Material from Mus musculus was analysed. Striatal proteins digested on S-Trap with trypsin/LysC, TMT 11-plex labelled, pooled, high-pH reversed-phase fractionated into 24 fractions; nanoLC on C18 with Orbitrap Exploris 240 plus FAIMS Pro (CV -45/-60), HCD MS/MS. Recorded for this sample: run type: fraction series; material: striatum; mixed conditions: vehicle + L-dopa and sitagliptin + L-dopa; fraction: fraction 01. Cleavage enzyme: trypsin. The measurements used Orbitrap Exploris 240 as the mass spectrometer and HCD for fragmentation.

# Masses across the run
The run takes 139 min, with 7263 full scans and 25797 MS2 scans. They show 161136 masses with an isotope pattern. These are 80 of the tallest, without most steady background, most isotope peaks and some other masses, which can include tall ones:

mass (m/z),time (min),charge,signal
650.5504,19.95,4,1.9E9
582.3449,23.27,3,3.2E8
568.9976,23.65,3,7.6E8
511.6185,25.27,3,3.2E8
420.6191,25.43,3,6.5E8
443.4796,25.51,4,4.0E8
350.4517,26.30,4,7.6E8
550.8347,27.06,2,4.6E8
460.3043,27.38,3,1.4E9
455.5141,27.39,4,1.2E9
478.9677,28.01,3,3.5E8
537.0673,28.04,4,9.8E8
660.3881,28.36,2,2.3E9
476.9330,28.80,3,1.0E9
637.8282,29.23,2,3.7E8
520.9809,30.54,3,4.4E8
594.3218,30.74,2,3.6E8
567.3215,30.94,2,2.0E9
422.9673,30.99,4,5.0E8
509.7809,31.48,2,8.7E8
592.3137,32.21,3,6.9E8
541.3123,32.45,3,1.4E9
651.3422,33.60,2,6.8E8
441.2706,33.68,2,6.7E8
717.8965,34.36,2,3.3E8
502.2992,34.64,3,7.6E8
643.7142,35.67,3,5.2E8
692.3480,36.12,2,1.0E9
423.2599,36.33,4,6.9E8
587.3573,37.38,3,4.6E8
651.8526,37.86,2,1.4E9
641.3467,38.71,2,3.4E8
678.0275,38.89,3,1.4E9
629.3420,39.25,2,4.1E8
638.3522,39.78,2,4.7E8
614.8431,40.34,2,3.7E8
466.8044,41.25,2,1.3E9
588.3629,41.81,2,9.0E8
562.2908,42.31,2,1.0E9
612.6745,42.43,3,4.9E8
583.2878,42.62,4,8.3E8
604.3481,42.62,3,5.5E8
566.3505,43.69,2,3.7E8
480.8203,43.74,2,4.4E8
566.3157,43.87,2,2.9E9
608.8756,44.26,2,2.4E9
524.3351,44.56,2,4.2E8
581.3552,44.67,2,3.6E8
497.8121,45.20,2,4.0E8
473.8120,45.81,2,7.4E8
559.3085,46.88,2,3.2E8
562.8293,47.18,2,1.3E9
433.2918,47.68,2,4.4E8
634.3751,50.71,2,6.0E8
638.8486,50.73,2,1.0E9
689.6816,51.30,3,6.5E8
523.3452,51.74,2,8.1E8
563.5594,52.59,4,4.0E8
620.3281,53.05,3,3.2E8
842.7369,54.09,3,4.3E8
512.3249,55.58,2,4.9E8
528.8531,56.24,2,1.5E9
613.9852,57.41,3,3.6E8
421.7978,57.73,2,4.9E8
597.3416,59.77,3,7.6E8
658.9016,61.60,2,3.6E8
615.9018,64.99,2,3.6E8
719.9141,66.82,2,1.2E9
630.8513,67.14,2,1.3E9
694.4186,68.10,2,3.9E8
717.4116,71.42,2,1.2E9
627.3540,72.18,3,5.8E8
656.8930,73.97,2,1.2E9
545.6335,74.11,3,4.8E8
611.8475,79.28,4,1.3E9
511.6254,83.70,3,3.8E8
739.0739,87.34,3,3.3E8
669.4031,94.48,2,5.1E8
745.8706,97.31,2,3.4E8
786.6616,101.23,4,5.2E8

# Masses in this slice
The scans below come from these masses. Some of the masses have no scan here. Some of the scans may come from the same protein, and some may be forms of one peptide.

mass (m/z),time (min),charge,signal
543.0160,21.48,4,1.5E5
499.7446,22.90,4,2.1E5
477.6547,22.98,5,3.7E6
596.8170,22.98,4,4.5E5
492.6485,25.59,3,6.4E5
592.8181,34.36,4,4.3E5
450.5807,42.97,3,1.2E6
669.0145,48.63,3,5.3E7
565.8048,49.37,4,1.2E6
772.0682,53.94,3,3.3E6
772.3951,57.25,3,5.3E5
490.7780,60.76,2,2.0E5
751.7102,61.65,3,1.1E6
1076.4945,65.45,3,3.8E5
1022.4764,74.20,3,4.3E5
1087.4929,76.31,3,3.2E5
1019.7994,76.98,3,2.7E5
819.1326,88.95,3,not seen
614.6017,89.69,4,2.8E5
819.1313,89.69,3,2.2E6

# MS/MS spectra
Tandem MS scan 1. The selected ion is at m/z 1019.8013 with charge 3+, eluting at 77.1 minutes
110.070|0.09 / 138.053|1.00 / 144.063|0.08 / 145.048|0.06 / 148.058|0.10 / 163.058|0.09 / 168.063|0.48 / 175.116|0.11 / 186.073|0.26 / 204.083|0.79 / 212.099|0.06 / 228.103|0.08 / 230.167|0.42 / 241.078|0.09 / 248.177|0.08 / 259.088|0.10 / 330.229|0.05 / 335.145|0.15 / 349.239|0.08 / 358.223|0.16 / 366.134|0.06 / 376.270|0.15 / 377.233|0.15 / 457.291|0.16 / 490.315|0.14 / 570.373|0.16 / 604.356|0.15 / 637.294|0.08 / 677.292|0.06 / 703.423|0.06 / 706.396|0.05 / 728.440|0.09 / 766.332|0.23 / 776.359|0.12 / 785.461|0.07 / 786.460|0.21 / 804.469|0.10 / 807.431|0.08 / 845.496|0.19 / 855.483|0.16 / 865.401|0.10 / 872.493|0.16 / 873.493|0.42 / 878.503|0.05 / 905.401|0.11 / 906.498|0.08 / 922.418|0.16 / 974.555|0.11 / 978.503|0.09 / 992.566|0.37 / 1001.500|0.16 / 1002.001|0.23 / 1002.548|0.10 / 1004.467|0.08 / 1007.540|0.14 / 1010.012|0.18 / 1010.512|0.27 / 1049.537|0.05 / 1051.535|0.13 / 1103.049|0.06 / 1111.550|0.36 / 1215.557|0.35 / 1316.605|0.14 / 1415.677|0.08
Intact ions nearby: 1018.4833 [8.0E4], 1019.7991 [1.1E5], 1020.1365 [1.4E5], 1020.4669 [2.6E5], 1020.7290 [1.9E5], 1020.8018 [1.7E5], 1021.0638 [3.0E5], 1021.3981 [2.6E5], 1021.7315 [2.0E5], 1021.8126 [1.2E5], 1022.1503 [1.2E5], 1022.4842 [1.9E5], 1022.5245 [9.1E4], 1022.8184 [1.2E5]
Peak labels:
y1 +R: 175.116
y2 +C[Carbamidomethyl]: 335.145
y5 +NVE: 677.292
y6 +V: 776.359
y7 +E: 905.401
y8 +V: 1004.467
y10 +PN: 1215.557
y11 +T: 1316.605
y12 +V: 1415.677
b1 +[TMT6plex]-F: 377.233
b2 +L: 490.315
b3 +N: 604.356
b4 +V: 703.423
b5 +T: 804.469
b5-H2O: 786.460
a1: 349.239
oxonium HexNAc fragment: 138.053
oxonium HexNAc fragment: 144.063
oxonium HexNAc-2H2O: 168.063
oxonium HexNAc-H2O: 186.073
oxonium HexNAc: 204.083
oxonium HexHexNAc: 366.134
Y0²⁺: 1010.012
Y1²⁺: 1111.550
internal-PN: 212.099
whole tag: 230.167
Y0²⁺+i: 1010.512
Candidate: [TMT6plex]-FLNVTPNVEVNVEC[Carbamidomethyl]R plus an N-glycan near 1038 Da; its composition is open, good
From: Sodium/potassium-transporting ATPase subunit beta-2 (Atp1b2, P14231)

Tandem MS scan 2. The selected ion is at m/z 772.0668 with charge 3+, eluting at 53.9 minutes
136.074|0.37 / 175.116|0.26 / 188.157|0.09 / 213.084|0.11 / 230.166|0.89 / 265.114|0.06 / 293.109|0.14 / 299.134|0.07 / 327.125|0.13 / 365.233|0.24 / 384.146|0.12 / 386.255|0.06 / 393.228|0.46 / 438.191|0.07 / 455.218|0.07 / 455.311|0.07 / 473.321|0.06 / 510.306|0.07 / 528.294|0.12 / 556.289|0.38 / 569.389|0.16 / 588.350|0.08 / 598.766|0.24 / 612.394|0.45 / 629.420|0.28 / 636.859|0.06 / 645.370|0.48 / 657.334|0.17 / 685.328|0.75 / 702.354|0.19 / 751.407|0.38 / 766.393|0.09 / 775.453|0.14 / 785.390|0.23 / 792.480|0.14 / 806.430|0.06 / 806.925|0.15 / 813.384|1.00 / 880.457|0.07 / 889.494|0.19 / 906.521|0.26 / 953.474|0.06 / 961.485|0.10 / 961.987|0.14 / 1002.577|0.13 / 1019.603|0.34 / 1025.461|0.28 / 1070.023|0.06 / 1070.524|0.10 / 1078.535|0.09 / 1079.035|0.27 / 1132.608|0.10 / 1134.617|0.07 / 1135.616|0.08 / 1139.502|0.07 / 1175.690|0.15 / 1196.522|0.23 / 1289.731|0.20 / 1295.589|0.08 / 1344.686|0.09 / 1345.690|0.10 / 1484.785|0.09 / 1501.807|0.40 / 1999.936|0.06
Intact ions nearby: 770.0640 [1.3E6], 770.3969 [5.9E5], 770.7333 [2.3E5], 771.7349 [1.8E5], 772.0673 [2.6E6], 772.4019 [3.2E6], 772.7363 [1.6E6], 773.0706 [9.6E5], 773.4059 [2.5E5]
Peak labels:
y1 +R: 175.116
y3 +PK[TMT6plex]: 629.420
y4 +Y: 792.480
y5 +N: 906.521
y6 +L: 1019.603
y6²⁺: 510.306
y8 +GV: 1175.690
y8²⁺: 588.350
y9 +N: 1289.731
y9²⁺: 645.370
y11 +PD: 1501.807
y11²⁺: 751.407
y14²⁺ +YEQ: 961.485
b1 +[TMT6plex]-Y: 393.228
b2 +Y: 556.289
b3 +E: 685.328
b4 +Q: 813.384
b6 +PD: 1025.461
b7 +N: 1139.502
b8 +G: 1196.522
b9 +V: 1295.589
y3-NH3: 612.394
y4-NH3: 775.453
y5-NH3: 889.494
y6-NH3: 1002.577
y9-NH3²⁺: 636.859
y11-NH3: 1484.785
y12-H2O²⁺: 806.430
y12-NH3²⁺: 806.925
a1: 365.233
a2: 528.294
a3: 657.334
a4: 785.390
p-NH3³⁺: 766.393
internal-PD: 213.084
internal-YE-CO: 265.114
internal-YE: 293.109
internal-PDN: 327.125
internal-PDNG: 384.146
internal-PK[TMT6plex]: 455.311
imm. Y: 136.074
whole tag: 230.166
y14²⁺+i: 961.987
Candidate: [TMT6plex]-YYEQPDNGVLNYPK[TMT6plex]R, firm
From: Sodium/potassium-transporting ATPase subunit beta-2 (Atp1b2, P14231)

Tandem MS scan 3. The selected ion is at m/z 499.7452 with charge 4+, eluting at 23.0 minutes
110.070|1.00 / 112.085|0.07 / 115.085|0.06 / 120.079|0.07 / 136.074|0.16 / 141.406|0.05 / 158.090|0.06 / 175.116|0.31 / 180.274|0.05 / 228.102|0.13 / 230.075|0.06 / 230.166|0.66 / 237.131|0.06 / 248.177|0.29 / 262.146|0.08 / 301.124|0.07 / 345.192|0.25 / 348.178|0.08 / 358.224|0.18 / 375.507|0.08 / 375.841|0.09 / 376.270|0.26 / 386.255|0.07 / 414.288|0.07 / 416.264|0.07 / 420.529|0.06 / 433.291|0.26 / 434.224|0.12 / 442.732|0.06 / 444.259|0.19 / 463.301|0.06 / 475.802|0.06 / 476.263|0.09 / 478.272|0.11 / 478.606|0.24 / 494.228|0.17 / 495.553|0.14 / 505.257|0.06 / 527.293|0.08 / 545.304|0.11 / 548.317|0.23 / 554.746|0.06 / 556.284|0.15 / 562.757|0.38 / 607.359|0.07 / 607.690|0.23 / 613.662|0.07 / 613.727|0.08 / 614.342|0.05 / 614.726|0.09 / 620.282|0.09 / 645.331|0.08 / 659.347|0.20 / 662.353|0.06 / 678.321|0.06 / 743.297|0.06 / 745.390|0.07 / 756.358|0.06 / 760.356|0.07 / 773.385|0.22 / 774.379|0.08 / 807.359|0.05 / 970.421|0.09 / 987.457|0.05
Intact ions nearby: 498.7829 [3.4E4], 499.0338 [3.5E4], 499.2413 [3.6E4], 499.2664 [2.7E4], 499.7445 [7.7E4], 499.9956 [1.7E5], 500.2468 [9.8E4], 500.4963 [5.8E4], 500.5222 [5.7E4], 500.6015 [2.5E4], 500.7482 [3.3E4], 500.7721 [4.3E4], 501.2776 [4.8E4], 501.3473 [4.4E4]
Peak labels:
y1 +R: 175.116
y2 +S: 262.146
y5²⁺ +NYR: 348.178
y7 +YE: 987.457
y7²⁺: 494.228
y8²⁺ +H: 562.757
y8³⁺: 375.507
b1 +[TMT6plex]-D: 345.192
b2 +V: 444.259
b3 +T: 545.304
b4 +N: 659.347
b5 +N: 773.385
b7²⁺ +VH: 505.257
y1-NH3: 158.090
y5-NH3: 678.321
y6-NH3: 807.359
y7-NH3: 970.421
b3-H2O: 527.293
b5-NH3: 756.358
a2: 416.264
a5: 745.390
internal-VH: 237.131
internal-HY: 301.124
imm. H: 110.070
imm. R-NH3: 112.085
imm. Y: 136.074
whole tag: 230.166
y8³⁺+i: 375.841
Candidate: [TMT6plex]-DVTNNVHYENYRSR, firm
From: Septin-7 (Septin7, O55131)

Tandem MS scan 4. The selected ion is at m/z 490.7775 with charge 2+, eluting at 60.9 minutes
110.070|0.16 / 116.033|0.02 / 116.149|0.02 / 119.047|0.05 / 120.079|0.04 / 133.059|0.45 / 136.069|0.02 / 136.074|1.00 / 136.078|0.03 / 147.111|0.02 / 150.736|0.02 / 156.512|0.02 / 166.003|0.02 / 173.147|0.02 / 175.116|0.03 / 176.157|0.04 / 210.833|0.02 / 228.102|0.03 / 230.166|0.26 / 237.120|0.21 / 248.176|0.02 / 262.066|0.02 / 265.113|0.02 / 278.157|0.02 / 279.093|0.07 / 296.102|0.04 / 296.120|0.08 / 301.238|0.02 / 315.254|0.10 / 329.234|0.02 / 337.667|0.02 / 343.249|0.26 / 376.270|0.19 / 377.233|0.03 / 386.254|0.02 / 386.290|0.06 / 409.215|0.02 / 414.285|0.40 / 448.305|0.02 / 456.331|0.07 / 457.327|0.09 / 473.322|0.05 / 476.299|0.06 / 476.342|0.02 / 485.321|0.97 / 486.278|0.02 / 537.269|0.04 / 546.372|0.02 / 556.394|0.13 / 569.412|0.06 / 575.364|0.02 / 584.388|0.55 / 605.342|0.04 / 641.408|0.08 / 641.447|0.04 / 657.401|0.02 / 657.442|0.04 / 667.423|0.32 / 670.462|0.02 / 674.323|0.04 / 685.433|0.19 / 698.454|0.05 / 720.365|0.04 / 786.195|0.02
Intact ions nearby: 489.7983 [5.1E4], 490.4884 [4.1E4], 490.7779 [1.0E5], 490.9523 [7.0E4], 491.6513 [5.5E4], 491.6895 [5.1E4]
Peak labels:
y1 +N: 133.059
y2 +Y: 296.120
b1 +[TMT6plex]-L: 343.249
b2 +A: 414.285
b3 +A: 485.321
b4 +V: 584.388
b5 +T: 685.433
y1-NH3: 116.033
y2-NH3: 279.093
b5-H2O: 667.423
a1: 315.254
a2: 386.290
a3: 457.327
a4: 556.394
a5: 657.442
internal-TY-CO: 237.120
internal-TY: 265.113
imm. Y: 136.074
whole tag: 230.166
Candidate: [TMT6plex]-LAAVTYN, firm
From: Septin-7 (Septin7, O55131)

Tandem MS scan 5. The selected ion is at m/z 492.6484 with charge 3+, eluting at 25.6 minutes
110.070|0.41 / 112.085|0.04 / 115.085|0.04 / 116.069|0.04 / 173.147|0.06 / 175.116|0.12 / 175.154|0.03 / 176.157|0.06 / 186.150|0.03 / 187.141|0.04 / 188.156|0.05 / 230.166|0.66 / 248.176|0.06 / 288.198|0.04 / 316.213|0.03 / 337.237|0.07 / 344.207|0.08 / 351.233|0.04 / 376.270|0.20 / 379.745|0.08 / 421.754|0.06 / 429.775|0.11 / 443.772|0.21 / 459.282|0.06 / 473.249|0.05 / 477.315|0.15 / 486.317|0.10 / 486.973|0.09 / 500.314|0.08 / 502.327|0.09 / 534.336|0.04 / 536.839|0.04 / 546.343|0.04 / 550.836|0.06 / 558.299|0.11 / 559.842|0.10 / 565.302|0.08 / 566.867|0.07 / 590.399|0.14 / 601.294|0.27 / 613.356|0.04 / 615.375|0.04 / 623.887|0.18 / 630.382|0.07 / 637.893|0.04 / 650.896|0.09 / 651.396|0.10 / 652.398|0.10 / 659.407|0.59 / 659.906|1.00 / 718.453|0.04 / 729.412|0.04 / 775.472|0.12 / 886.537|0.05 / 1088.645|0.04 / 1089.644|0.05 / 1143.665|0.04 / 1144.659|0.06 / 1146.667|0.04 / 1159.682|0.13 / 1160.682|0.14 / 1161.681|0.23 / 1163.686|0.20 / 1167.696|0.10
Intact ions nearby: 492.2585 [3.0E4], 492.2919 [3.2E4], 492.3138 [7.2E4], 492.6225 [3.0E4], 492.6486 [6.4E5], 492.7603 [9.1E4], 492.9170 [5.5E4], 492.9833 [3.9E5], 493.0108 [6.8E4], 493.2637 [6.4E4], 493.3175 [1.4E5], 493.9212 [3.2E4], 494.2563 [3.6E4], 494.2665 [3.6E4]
Peak labels:
y1 +K[TMT6plex]: 376.270
y2 +T: 477.315
y3 +L: 590.399
y4 +Q: 718.453
y5 +G: 775.472
y6²⁺ +K[TMT6plex]: 566.867
b1 +[TMT6plex]-N: 344.207
b2²⁺ +K[TMT6plex]: 351.233
b3²⁺ +G: 379.745
b4 +Q: 886.537
b4²⁺: 443.772
b5²⁺ +L: 500.314
b6²⁺ +T: 550.836
a1: 316.213
p-NH3³⁺: 486.973
whole tag: 230.166
Candidate: [TMT6plex]-NK[TMT6plex]GQLTK[TMT6plex], firm
From: Septin-7 (Septin7, O55131)

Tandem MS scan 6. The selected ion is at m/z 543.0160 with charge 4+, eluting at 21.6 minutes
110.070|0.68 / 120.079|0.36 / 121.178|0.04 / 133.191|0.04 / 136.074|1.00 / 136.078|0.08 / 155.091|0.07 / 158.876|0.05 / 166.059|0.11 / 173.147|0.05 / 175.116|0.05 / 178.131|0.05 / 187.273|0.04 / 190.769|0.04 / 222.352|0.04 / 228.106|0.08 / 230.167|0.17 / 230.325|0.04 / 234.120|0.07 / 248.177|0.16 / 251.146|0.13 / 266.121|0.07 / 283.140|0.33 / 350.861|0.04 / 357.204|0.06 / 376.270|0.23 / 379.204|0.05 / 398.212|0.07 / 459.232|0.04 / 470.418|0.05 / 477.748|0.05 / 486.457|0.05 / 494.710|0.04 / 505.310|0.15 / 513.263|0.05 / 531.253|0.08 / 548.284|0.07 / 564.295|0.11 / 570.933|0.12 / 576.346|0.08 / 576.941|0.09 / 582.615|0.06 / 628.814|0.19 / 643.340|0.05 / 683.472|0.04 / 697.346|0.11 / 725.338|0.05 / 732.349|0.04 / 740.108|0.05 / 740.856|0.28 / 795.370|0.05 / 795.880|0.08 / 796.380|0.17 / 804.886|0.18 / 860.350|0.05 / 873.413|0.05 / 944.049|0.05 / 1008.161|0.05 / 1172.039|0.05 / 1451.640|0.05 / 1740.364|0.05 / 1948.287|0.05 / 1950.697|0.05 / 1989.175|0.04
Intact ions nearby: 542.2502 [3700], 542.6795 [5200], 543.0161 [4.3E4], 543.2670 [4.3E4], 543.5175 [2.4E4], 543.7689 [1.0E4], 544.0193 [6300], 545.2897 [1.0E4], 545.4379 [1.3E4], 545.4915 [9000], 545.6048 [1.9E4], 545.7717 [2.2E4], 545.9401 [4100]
Peak labels: no assignments
Candidate: unknown

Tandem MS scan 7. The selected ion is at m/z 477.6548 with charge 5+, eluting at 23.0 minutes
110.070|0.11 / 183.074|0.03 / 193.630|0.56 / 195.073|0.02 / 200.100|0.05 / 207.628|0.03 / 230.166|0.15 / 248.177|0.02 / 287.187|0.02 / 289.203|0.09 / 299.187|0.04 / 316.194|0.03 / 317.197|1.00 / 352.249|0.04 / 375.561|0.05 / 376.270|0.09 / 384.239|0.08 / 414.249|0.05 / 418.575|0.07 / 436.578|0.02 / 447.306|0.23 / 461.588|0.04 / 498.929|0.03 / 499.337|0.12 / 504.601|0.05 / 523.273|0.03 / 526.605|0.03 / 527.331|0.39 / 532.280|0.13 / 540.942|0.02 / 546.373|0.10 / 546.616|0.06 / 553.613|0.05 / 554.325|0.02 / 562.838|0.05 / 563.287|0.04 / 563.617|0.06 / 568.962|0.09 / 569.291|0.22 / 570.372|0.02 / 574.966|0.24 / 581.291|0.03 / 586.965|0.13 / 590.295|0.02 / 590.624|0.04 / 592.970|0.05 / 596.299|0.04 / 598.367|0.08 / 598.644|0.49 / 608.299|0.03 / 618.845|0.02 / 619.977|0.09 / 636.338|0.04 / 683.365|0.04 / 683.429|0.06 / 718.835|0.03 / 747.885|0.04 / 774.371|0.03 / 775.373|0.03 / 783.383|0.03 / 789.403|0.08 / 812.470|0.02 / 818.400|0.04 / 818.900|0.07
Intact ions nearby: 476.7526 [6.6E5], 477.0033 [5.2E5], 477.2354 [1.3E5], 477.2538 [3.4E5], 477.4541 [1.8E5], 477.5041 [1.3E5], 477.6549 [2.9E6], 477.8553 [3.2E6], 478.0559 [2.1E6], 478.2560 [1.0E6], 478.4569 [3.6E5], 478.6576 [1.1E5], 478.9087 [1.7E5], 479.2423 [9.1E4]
Peak labels:
y1 +K[TMT6plex]: 376.270
y2 +A: 447.306
y3 +V: 546.373
y4 +H: 683.429
y5 +E: 812.470
y7²⁺ +RR: 562.838
y7³⁺: 375.561
y8³⁺ +E: 418.575
y9³⁺ +E: 461.588
y10³⁺ +E: 504.601
y11³⁺ +M[Oxidation]: 553.613
y12³⁺ +Q: 596.299
y13³⁺ +A: 619.977
b1 +[TMT6plex]-S: 317.197
b2 +P: 414.249
b3 +L: 527.331
b4 +A: 598.367
y7-NH3²⁺: 554.325
y8-NH3²⁺: 618.845
y9-NH3²⁺: 683.365
y10-NH3²⁺: 747.885
a1: 289.203
a3: 499.337
a4: 570.372
internal-AQ: 200.100
imm. H: 110.070
whole tag: 230.166
Candidate: [TMT6plex]-SPLAQM[Oxidation]EEERREHVAK[TMT6plex], firm
From: Septin-7 (Septin7, O55131)

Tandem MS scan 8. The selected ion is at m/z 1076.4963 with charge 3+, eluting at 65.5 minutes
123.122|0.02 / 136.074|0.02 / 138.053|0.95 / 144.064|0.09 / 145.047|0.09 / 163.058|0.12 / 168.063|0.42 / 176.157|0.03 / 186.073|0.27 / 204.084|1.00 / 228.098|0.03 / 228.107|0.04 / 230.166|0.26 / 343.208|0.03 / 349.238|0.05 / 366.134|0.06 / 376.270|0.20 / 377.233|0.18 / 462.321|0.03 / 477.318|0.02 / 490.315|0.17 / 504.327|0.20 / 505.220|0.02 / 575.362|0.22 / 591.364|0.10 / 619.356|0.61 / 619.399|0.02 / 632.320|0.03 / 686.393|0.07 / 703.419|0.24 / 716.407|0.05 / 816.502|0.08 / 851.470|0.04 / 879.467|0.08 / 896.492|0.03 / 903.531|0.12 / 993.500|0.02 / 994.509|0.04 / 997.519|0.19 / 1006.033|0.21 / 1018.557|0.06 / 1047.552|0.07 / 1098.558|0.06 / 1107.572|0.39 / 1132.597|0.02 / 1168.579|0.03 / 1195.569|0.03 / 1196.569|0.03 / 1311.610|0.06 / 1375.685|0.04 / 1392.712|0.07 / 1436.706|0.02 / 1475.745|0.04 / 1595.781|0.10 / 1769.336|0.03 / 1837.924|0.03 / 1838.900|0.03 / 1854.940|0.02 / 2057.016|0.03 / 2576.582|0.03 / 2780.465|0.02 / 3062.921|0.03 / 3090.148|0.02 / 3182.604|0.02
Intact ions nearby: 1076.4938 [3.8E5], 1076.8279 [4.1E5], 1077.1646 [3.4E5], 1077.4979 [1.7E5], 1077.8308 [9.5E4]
Peak labels:
y1 +K[TMT6plex]: 376.270
y2 +Q: 504.327
y3 +A: 575.362
y4 +Q: 703.419
y5 +I: 816.502
y6 +S: 903.531
y7 +D: 1018.557
y8 +N: 1132.597
y10 +PY: 1392.712
b1 +[TMT6plex]-F: 377.233
b2 +L: 490.315
b3 +E: 619.356
b4 +P: 716.407
b5 +Y: 879.467
b8 +NDS: 1195.569
b10 +IQ: 1436.706
y4-NH3: 686.393
y10-NH3: 1375.685
a1: 349.238
a2: 462.321
a3: 591.364
a5: 851.470
oxonium HexNAc fragment: 138.053
oxonium HexNAc fragment: 144.064
oxonium HexNAc-2H2O: 168.063
oxonium HexNAc-H2O: 186.073
oxonium HexNAc: 204.084
oxonium HexHexNAc: 366.134
Y0²⁺: 1006.033
Y1²⁺: 1107.572
imm. Y: 136.074
whole tag: 230.166
b8+i: 1196.569
Candidate: [TMT6plex]-FLEPYNDSIQAQK[TMT6plex], glycosylated (about 1216 Da of glycan, composition uncertain), good
From: Sodium/potassium-transporting ATPase subunit beta-2 (Atp1b2, P14231)

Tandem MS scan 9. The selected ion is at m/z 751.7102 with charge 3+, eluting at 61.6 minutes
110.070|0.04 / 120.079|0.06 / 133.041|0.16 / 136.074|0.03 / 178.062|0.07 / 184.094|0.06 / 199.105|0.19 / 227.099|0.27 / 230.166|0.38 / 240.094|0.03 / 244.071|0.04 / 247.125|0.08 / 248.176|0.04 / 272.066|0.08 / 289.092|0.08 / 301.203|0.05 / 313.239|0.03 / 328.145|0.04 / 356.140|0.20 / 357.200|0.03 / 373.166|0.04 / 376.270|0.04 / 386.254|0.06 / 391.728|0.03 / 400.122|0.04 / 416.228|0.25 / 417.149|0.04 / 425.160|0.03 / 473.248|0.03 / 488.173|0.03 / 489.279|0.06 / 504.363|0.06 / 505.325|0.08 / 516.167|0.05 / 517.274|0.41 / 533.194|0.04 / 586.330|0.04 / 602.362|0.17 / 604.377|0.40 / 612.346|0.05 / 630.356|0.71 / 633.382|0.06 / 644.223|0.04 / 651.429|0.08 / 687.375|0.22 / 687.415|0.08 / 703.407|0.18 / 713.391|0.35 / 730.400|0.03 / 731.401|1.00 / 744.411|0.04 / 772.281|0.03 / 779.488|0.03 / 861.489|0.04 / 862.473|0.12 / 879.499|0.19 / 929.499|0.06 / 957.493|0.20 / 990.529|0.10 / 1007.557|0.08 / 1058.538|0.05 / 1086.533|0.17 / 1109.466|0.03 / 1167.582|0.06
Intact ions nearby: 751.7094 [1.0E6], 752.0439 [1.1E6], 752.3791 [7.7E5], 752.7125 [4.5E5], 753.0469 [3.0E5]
Peak labels:
y1 +K[TMT6plex]: 376.270
y2 +K[Succinyl]: 604.377
y4 +QF: 879.499
y5 +Q: 1007.557
y6 +C[Carbamidomethyl]: 1167.582
b1 +[TMT6plex]-A: 301.203
b2 +D: 416.228
b3 +T: 517.274
b4 +L: 630.356
b5 +T: 731.401
b7 +PE: 957.493
b8 +E: 1086.533
y4-H2O: 861.489
y4-NH3: 862.473
y5-NH3: 990.529
b4-H2O: 612.346
b5-H2O: 713.391
a3: 489.279
a4: 602.362
a5: 703.407
a7: 929.499
a8: 1058.538
internal-TP: 199.105
internal-PE: 227.099
internal-C[Carbamidomethyl]Q: 289.092
internal-TPE: 328.145
internal-PEE: 356.140
internal-C[Carbamidomethyl]QQ: 417.149
internal-PEEC[Carbamidomethyl]: 516.167
internal-PEEC[Carbamidomethyl]Q: 644.223
internal-PEEC[Carbamidomethyl]QQ: 772.281
imm. F: 120.079
imm. C(cam): 133.041
whole tag: 230.166
Candidate: [TMT6plex]-ADTLTPEEC[Carbamidomethyl]QQFK[Succinyl]K[TMT6plex], fair
From: Septin-7 (Septin7, O55131), if the peptide is right

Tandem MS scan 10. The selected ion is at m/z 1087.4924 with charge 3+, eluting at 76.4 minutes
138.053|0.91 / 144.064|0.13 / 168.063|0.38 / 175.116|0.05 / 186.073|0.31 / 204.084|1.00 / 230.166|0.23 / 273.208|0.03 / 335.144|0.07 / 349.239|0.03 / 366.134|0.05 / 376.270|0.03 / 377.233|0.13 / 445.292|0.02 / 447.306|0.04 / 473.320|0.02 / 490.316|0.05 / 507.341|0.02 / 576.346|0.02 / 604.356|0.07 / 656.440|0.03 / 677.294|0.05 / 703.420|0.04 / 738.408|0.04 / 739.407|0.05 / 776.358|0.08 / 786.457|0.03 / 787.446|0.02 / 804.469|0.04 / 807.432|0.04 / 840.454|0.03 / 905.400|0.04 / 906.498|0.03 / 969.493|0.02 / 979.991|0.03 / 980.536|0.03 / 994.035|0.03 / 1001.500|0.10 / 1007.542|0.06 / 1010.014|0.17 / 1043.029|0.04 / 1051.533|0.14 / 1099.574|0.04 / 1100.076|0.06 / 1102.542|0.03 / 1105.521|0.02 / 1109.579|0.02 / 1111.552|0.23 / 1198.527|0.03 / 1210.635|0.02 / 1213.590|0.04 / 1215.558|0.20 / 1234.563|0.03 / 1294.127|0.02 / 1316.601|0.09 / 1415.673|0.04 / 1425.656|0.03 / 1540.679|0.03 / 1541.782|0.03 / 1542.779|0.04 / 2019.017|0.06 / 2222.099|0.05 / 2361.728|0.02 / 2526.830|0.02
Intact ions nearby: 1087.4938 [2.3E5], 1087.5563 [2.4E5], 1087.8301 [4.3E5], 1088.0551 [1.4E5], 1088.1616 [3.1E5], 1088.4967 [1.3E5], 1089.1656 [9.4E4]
Peak labels:
y1 +R: 175.116
y2 +C[Carbamidomethyl]: 335.144
y5 +NVE: 677.294
y6 +V: 776.358
y7 +E: 905.400
y10 +PNV: 1215.558
y11 +T: 1316.601
y12 +V: 1415.673
b1 +[TMT6plex]-F: 377.233
b2 +L: 490.316
b3 +N: 604.356
b4 +V: 703.420
b5 +T: 804.469
b5-H2O: 786.457
b5-NH3: 787.446
a1: 349.239
oxonium HexNAc fragment: 138.053
oxonium HexNAc fragment: 144.064
oxonium HexNAc-2H2O: 168.063
oxonium HexNAc-H2O: 186.073
oxonium HexNAc: 204.084
oxonium HexHexNAc: 366.134
Y0²⁺: 1010.014
Y1²⁺: 1111.552
Y3²⁺: 1294.127
Y0: 2019.017
Y1: 2222.099
whole tag: 230.166
Candidate: [TMT6plex]-FLNVTPNVEVNVEC[Carbamidomethyl]R carrying about 1241 Da of N-glycan of unsettled composition, good
From: Sodium/potassium-transporting ATPase subunit beta-2 (Atp1b2, P14231)

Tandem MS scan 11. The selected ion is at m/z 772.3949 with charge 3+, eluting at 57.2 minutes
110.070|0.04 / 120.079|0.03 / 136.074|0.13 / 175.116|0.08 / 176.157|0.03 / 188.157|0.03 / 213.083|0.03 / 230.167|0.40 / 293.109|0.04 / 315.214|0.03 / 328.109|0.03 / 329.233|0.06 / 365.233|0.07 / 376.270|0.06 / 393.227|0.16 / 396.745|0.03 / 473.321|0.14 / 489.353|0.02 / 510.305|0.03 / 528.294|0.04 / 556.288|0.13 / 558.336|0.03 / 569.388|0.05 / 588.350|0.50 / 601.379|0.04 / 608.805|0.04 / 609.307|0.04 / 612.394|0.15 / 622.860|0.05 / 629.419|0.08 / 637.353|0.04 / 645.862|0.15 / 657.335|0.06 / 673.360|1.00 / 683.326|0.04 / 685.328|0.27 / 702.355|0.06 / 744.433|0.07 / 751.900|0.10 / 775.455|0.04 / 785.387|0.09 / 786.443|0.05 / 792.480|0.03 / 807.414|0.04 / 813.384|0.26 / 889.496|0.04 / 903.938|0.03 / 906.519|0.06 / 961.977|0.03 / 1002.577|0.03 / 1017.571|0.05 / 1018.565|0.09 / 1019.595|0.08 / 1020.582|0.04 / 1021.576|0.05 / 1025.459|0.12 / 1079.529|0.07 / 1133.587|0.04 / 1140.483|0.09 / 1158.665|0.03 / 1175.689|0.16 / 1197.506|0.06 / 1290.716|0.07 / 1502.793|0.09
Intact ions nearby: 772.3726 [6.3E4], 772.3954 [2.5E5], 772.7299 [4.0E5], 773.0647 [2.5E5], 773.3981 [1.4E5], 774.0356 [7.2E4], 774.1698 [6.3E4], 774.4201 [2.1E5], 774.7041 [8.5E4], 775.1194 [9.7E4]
Compared with scan 2, the neutral mass is about 0.98 Da heavier. Shared peaks include scan 2's y1, y3, y4, y5, y6, y6²⁺, y8 and y8²⁺. Shifted by that mass, divided by the ion's charge: that scan's b7 to 1140.483, b8 to 1197.506, y9 to 1290.716, y9²⁺ to 645.862, y11 to 1502.793.
Peak labels:
y1 +R: 175.116
y3 +PK[TMT6plex]: 629.419
y3²⁺: 315.214
y4 +Y: 792.480
y4²⁺: 396.745
y5 +N: 906.519
y6 +L: 1019.595
y6²⁺: 510.305
y8 +GV: 1175.689
y8²⁺: 588.350
y9 +N[Deamidated]: 1290.716
y9²⁺: 645.862
y11 +PD: 1502.793
y11²⁺: 751.900
y14²⁺ +YEQ: 961.977
b1 +[TMT6plex]-Y: 393.227
b2 +Y: 556.288
b3 +E: 685.328
b4 +Q: 813.384
b6 +PD: 1025.459
b7 +N[Deamidated]: 1140.483
b8 +G: 1197.506
y3-NH3: 612.394
y4-NH3: 775.455
y5-NH3: 889.496
y6-NH3: 1002.577
y8-NH3: 1158.665
y9-NH3²⁺: 637.353
y12-NH3²⁺: 807.414
a1: 365.233
a2: 528.294
a3: 657.335
a4: 785.387
internal-PD: 213.083
internal-YE: 293.109
internal-PDN[Deamidated]: 328.109
imm. Y: 136.074
whole tag: 230.167
Candidate: [TMT6plex]-YYEQPDN[Deamidated]GVLNYPK[TMT6plex]R, firm
From: Sodium/potassium-transporting ATPase subunit beta-2 (Atp1b2, P14231)

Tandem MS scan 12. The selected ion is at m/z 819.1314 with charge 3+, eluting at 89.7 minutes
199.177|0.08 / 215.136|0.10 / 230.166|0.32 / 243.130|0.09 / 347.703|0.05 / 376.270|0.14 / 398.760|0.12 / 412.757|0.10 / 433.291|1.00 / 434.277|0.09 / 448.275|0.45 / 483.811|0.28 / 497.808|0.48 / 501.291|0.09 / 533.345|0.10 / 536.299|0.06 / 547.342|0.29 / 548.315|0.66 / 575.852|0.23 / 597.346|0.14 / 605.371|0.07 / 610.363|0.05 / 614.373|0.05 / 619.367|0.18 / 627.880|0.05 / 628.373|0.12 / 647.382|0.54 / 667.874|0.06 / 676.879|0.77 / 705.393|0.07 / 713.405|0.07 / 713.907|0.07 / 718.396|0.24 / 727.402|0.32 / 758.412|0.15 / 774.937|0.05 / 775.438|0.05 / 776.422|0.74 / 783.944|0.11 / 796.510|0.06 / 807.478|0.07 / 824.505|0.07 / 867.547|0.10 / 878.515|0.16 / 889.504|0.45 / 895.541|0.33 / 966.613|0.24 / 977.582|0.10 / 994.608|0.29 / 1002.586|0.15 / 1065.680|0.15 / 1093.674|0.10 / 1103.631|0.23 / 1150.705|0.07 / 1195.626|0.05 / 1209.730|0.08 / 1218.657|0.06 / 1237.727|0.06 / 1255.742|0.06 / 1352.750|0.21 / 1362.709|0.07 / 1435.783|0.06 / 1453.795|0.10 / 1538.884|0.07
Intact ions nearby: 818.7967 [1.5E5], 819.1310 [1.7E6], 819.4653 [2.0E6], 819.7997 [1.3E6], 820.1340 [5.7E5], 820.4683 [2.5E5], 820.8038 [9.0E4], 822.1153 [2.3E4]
Peak labels:
y1 +K[TMT6plex]: 376.270
y2 +G: 433.291
y3 +N[Deamidated]: 548.315
y4 +V: 647.382
y5 +E: 776.422
y6 +I: 889.504
y7 +I: 1002.586
y8 +T: 1103.631
y9 +N[Deamidated]: 1218.657
y11 +GS: 1362.709
b2 +[TMT6plex]-DR: 501.291
b3 +L: 614.373
b5 +PL: 824.505
b5²⁺: 412.757
b6 +A: 895.541
b6²⁺: 448.275
b7 +V: 994.608
b7²⁺: 497.808
b8 +V: 1093.674
b8²⁺: 547.342
b9 +G: 1150.705
b9²⁺: 575.852
b10 +S: 1237.727
b10²⁺: 619.367
b11 +N[Deamidated]: 1352.750
b11²⁺: 676.879
b12 +T: 1453.795
b12²⁺: 727.402
b13²⁺ +I: 783.944
y5-H2O: 758.412
b3-NH3: 597.346
b4-NH3²⁺: 347.703
b5-NH3: 807.478
b6-NH3: 878.515
b7-NH3: 977.582
b10-H2O²⁺: 610.363
b11-H2O²⁺: 667.874
b12-H2O: 1435.783
b12-H2O²⁺: 718.396
b13-H2O²⁺: 774.937
a5: 796.510
a6: 867.547
a7: 966.613
a8: 1065.680
a10: 1209.730
internal-TI: 215.136
internal-IE: 243.130
whole tag: 230.166
b13-H2O²⁺+i: 775.438
Candidate: [TMT6plex]-DRLPLAVVGSN[Deamidated]TIIEVN[Deamidated]GK[TMT6plex], firm
From: Septin-7 (Septin7, O55131)

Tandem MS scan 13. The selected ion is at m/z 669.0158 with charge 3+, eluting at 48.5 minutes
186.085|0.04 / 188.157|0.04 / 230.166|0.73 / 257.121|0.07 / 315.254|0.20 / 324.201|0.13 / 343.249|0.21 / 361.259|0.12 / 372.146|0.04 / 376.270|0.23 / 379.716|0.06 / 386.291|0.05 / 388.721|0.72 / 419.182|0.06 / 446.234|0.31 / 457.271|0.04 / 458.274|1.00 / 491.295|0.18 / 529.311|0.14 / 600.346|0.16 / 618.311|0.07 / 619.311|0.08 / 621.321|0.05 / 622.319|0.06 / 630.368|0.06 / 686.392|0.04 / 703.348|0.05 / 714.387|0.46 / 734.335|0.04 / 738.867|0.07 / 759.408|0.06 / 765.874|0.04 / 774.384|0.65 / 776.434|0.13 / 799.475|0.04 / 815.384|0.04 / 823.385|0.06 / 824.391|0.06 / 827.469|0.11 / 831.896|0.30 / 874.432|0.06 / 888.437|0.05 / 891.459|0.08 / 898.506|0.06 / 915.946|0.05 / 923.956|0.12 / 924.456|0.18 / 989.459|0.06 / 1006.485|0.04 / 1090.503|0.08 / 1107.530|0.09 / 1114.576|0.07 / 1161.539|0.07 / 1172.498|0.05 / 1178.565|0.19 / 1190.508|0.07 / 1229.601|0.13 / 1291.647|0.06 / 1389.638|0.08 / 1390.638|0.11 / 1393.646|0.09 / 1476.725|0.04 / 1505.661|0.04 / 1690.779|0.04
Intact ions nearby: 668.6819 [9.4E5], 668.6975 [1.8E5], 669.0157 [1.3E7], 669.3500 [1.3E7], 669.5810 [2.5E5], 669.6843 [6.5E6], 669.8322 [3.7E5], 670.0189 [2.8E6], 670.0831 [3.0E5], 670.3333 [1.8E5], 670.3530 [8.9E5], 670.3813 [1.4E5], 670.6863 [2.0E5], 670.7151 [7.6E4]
Peak labels:
y1 +K[TMT6plex]: 376.270
y2 +D: 491.295
y3²⁺ +R: 324.201
y4 +E: 776.434
y4²⁺: 388.721
y5 +D: 891.459
y5²⁺: 446.234
y6 +D: 1006.485
y7 +T: 1107.530
y8 +A: 1178.565
y9 +I: 1291.647
y10²⁺ +N: 703.348
y11 +A: 1476.725
y11²⁺: 738.867
y12²⁺ +A: 774.384
y13²⁺ +N[Deamidated]: 831.896
b1 +[TMT6plex]-I: 343.249
b2 +N[Deamidated]: 458.274
b3 +A: 529.311
b4 +A: 600.346
b5 +N: 714.387
b6 +I: 827.469
b7 +A: 898.506
b9 +TD: 1114.576
b10 +D: 1229.601
b13²⁺ +ERD: 815.384
y3-NH3: 630.368
y4-NH3: 759.408
y4-H2O²⁺: 379.716
y5-NH3: 874.432
y6-NH3: 989.459
y7-NH3: 1090.503
y8-NH3: 1161.539
y12-NH3²⁺: 765.874
y13-NH3²⁺: 823.385
a1: 315.254
a5: 686.392
a6: 799.475
internal-AN: 186.085
internal-AAN: 257.121
internal-N[Deamidated]AAN: 372.146
whole tag: 230.166
Candidate: [TMT6plex]-IN[Deamidated]AANIATDDERDK[TMT6plex], firm
From: Sodium/potassium-transporting ATPase subunit beta-2 (Atp1b2, P14231)

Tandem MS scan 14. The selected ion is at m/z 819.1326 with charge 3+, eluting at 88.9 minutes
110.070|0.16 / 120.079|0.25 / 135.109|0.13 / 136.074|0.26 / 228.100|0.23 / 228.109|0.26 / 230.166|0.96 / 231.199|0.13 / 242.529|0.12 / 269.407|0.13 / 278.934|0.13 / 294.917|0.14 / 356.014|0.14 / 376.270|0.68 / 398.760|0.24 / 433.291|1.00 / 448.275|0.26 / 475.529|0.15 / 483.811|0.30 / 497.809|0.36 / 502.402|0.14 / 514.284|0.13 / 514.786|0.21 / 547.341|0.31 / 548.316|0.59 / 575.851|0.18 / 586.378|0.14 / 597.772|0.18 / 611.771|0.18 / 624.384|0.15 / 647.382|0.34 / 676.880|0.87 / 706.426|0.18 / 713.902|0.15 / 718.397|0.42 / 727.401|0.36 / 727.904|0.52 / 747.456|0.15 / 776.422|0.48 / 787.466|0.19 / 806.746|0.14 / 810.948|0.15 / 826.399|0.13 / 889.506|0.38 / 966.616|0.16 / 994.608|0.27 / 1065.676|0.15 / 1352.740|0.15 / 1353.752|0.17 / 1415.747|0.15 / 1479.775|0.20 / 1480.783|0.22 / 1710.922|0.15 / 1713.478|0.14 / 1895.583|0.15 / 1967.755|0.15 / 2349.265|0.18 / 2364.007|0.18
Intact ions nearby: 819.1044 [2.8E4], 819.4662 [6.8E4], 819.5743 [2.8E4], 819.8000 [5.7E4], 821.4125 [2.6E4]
Same precursor as scan 12. The peaks in common include that scan's b11²⁺, b12²⁺, y1, y2, y3, y4, y5 and y6.
Peak labels:
y1 +K[TMT6plex]: 376.270
y2 +G: 433.291
y3 +N[Deamidated]: 548.316
y4 +V: 647.382
y5 +E: 776.422
y6 +I: 889.506
b6²⁺: 448.275
b7 +V: 994.608
b7²⁺: 497.809
b8²⁺ +V: 547.341
b9²⁺ +G: 575.851
b11 +SN[Deamidated]: 1352.740
b11²⁺: 676.880
b12²⁺ +T: 727.401
b12-H2O²⁺: 718.397
a3: 586.378
a7: 966.616
whole tag: 230.166
b12²⁺+i: 727.904
b11+i: 1353.752
Candidate: [TMT6plex]-DRLPLAVVGSN[Deamidated]TIIEVN[Deamidated]GK[TMT6plex], firm
From: Septin-7 (Septin7, O55131)

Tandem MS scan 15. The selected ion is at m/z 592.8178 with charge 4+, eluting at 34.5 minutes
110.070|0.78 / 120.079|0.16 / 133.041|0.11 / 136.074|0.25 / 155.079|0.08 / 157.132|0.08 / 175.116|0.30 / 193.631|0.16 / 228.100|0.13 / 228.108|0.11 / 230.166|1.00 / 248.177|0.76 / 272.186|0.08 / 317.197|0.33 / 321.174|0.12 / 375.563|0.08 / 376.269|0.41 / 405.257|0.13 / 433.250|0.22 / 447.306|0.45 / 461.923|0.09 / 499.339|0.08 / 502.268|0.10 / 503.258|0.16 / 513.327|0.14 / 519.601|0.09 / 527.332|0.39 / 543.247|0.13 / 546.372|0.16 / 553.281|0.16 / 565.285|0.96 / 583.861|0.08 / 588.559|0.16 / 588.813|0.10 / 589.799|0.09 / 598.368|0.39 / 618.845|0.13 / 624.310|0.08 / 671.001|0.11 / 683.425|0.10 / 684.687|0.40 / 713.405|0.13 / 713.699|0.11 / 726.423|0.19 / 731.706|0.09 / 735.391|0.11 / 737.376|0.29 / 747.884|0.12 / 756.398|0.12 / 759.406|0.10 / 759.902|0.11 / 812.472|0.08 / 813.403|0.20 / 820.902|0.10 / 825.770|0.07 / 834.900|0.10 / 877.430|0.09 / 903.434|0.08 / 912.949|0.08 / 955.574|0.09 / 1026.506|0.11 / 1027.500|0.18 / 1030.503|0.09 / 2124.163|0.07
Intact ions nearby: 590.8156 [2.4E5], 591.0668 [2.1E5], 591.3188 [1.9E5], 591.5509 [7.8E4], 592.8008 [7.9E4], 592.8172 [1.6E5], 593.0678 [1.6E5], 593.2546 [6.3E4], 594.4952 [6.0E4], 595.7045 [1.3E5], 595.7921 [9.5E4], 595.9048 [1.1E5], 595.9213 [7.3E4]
Compared with scan 7, the neutral mass is about 16.00 Da lighter. The peaks in common include that scan's b3, b4, y1, y2, y3, y4, y5 and y7³⁺.
Peak labels:
y1 +K[TMT6plex]: 376.269
y2 +A: 447.306
y3 +V: 546.372
y4 +H: 683.425
y5 +E: 812.472
y7³⁺ +RR: 375.563
y10²⁺ +EEE: 756.398
y15³⁺: 684.687
b1 +[TMT6plex]-S: 317.197
b3 +PL: 527.332
b4 +A: 598.368
b5 +Q: 726.423
b11³⁺: 519.601
y8-NH3²⁺: 618.845
y10-NH3²⁺: 747.884
y11-NH3²⁺: 813.403
y12-NH3²⁺: 877.430
y13-NH3²⁺: 912.949
b12-NH3²⁺: 834.900
b13-NH3²⁺: 903.434
a3: 499.339
p-NH3⁴⁺: 588.559
imm. H: 110.070
whole tag: 230.166
p-NH3⁴⁺+i: 588.813
Candidate: [TMT6plex]-SPLAQMEEERREHVAK[TMT6plex], firm
From: Septin-7 (Septin7, O55131)

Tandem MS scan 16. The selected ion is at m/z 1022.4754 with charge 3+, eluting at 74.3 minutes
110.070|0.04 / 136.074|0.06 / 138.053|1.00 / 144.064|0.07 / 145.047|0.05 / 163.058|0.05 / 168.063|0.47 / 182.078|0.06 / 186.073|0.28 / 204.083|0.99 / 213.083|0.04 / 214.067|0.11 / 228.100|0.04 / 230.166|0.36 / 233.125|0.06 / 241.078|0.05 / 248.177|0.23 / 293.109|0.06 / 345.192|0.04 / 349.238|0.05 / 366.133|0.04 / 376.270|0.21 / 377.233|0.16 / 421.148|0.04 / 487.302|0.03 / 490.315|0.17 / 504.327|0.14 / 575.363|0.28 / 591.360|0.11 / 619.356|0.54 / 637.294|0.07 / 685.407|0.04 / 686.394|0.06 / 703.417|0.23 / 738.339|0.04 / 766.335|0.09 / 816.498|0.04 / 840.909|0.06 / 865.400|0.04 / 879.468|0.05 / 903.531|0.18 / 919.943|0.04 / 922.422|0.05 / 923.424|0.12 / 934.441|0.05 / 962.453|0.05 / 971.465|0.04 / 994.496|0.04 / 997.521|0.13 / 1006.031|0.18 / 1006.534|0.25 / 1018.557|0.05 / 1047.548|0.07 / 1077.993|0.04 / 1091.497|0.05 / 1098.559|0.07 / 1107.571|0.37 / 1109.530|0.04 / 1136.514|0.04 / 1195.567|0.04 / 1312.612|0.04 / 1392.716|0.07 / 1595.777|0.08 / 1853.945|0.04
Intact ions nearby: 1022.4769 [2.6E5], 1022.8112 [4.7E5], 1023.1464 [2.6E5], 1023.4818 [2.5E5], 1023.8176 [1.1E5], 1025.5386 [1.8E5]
Peak labels:
y1 +K[TMT6plex]: 376.270
y2 +Q: 504.327
y3 +A: 575.363
y4 +Q: 703.417
y5 +I: 816.498
y6 +S: 903.531
y7 +D: 1018.557
y10 +PYN: 1392.716
b1 +[TMT6plex]-F: 377.233
b2 +L: 490.315
b3 +E: 619.356
b5 +PY: 879.468
b8 +NDS: 1195.567
y2-NH3: 487.302
y4-H2O: 685.407
y4-NH3: 686.394
a1: 349.238
a3: 591.360
oxonium HexNAc fragment: 138.053
oxonium HexNAc fragment: 144.064
oxonium HexNAc-2H2O: 168.063
oxonium HexNAc-H2O: 186.073
oxonium HexNAc: 204.083
oxonium HexHexNAc: 366.133
Y0²⁺: 1006.031
Y1²⁺: 1107.571
imm. Y: 136.074
whole tag: 230.166
Y0²⁺+i: 1006.534
Candidate: [TMT6plex]-FLEPYNDSIQAQK[TMT6plex] plus an N-glycan near 1054 Da; its composition is open, good
From: Sodium/potassium-transporting ATPase subunit beta-2 (Atp1b2, P14231)

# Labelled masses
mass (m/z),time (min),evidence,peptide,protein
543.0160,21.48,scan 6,no label,-
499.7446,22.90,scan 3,[TMT6plex]-DVTNNVHYENYRSR,Septin7
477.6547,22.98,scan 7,[TMT6plex]-SPLAQM[Oxidation]EEERREHVAK[TMT6plex],Septin7
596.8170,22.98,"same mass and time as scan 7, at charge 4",[TMT6plex]-SPLAQM[Oxidation]EEERREHVAK[TMT6plex],Septin7
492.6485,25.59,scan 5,[TMT6plex]-NK[TMT6plex]GQLTK[TMT6plex],Septin7
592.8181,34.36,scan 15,[TMT6plex]-SPLAQMEEERREHVAK[TMT6plex],Septin7
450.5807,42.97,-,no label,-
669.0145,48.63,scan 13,[TMT6plex]-IN[Deamidated]AANIATDDERDK[TMT6plex],Atp1b2
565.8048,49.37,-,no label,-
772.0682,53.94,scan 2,[TMT6plex]-YYEQPDNGVLNYPK[TMT6plex]R,Atp1b2
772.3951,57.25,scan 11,[TMT6plex]-YYEQPDN[Deamidated]GVLNYPK[TMT6plex]R,Atp1b2
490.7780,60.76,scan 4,[TMT6plex]-LAAVTYN,Septin7
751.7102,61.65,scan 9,[TMT6plex]-ADTLTPEEC[Carbamidomethyl]QQFK[Succinyl]K[TMT6plex] (uncertain),"Septin7, if the peptide is right"
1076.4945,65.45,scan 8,[TMT6plex]-FLEPYNDSIQAQK[TMT6plex] plus an N-glycan near 1216 Da; its composition is open,Atp1b2
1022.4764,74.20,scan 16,"[TMT6plex]-FLEPYNDSIQAQK[TMT6plex], glycosylated (about 1054 Da of glycan, composition uncertain)",Atp1b2
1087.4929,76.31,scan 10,[TMT6plex]-FLNVTPNVEVNVEC[Carbamidomethyl]R plus an N-glycan near 1241 Da; its composition is open,Atp1b2
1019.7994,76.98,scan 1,"[TMT6plex]-FLNVTPNVEVNVEC[Carbamidomethyl]R with an N-glycan of about 1038 Da, composition not settled",Atp1b2
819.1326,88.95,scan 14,[TMT6plex]-DRLPLAVVGSN[Deamidated]TIIEVN[Deamidated]GK[TMT6plex],Septin7
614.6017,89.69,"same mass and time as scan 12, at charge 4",[TMT6plex]-DRLPLAVVGSN[Deamidated]TIIEVN[Deamidated]GK[TMT6plex],Septin7
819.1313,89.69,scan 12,[TMT6plex]-DRLPLAVVGSN[Deamidated]TIIEVN[Deamidated]GK[TMT6plex],Septin7

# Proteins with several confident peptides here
- Scans 1, 2, 8, 10, 11, 13 and 16: 4 peptides of Sodium/potassium-transporting ATPase subunit beta-2 (Atp1b2, P14231). These scans cover residues 113-125, 134-148 and 248-276 of its 290 residues.
- Scans 3, 4, 5, 7, 12, 14 and 15: 5 peptides of Septin-7 (Septin7, O55131). These scans cover residues 241-259, 298-311, 313-319 and 326-348 of its 436 residues. Scan 9 may belong here too.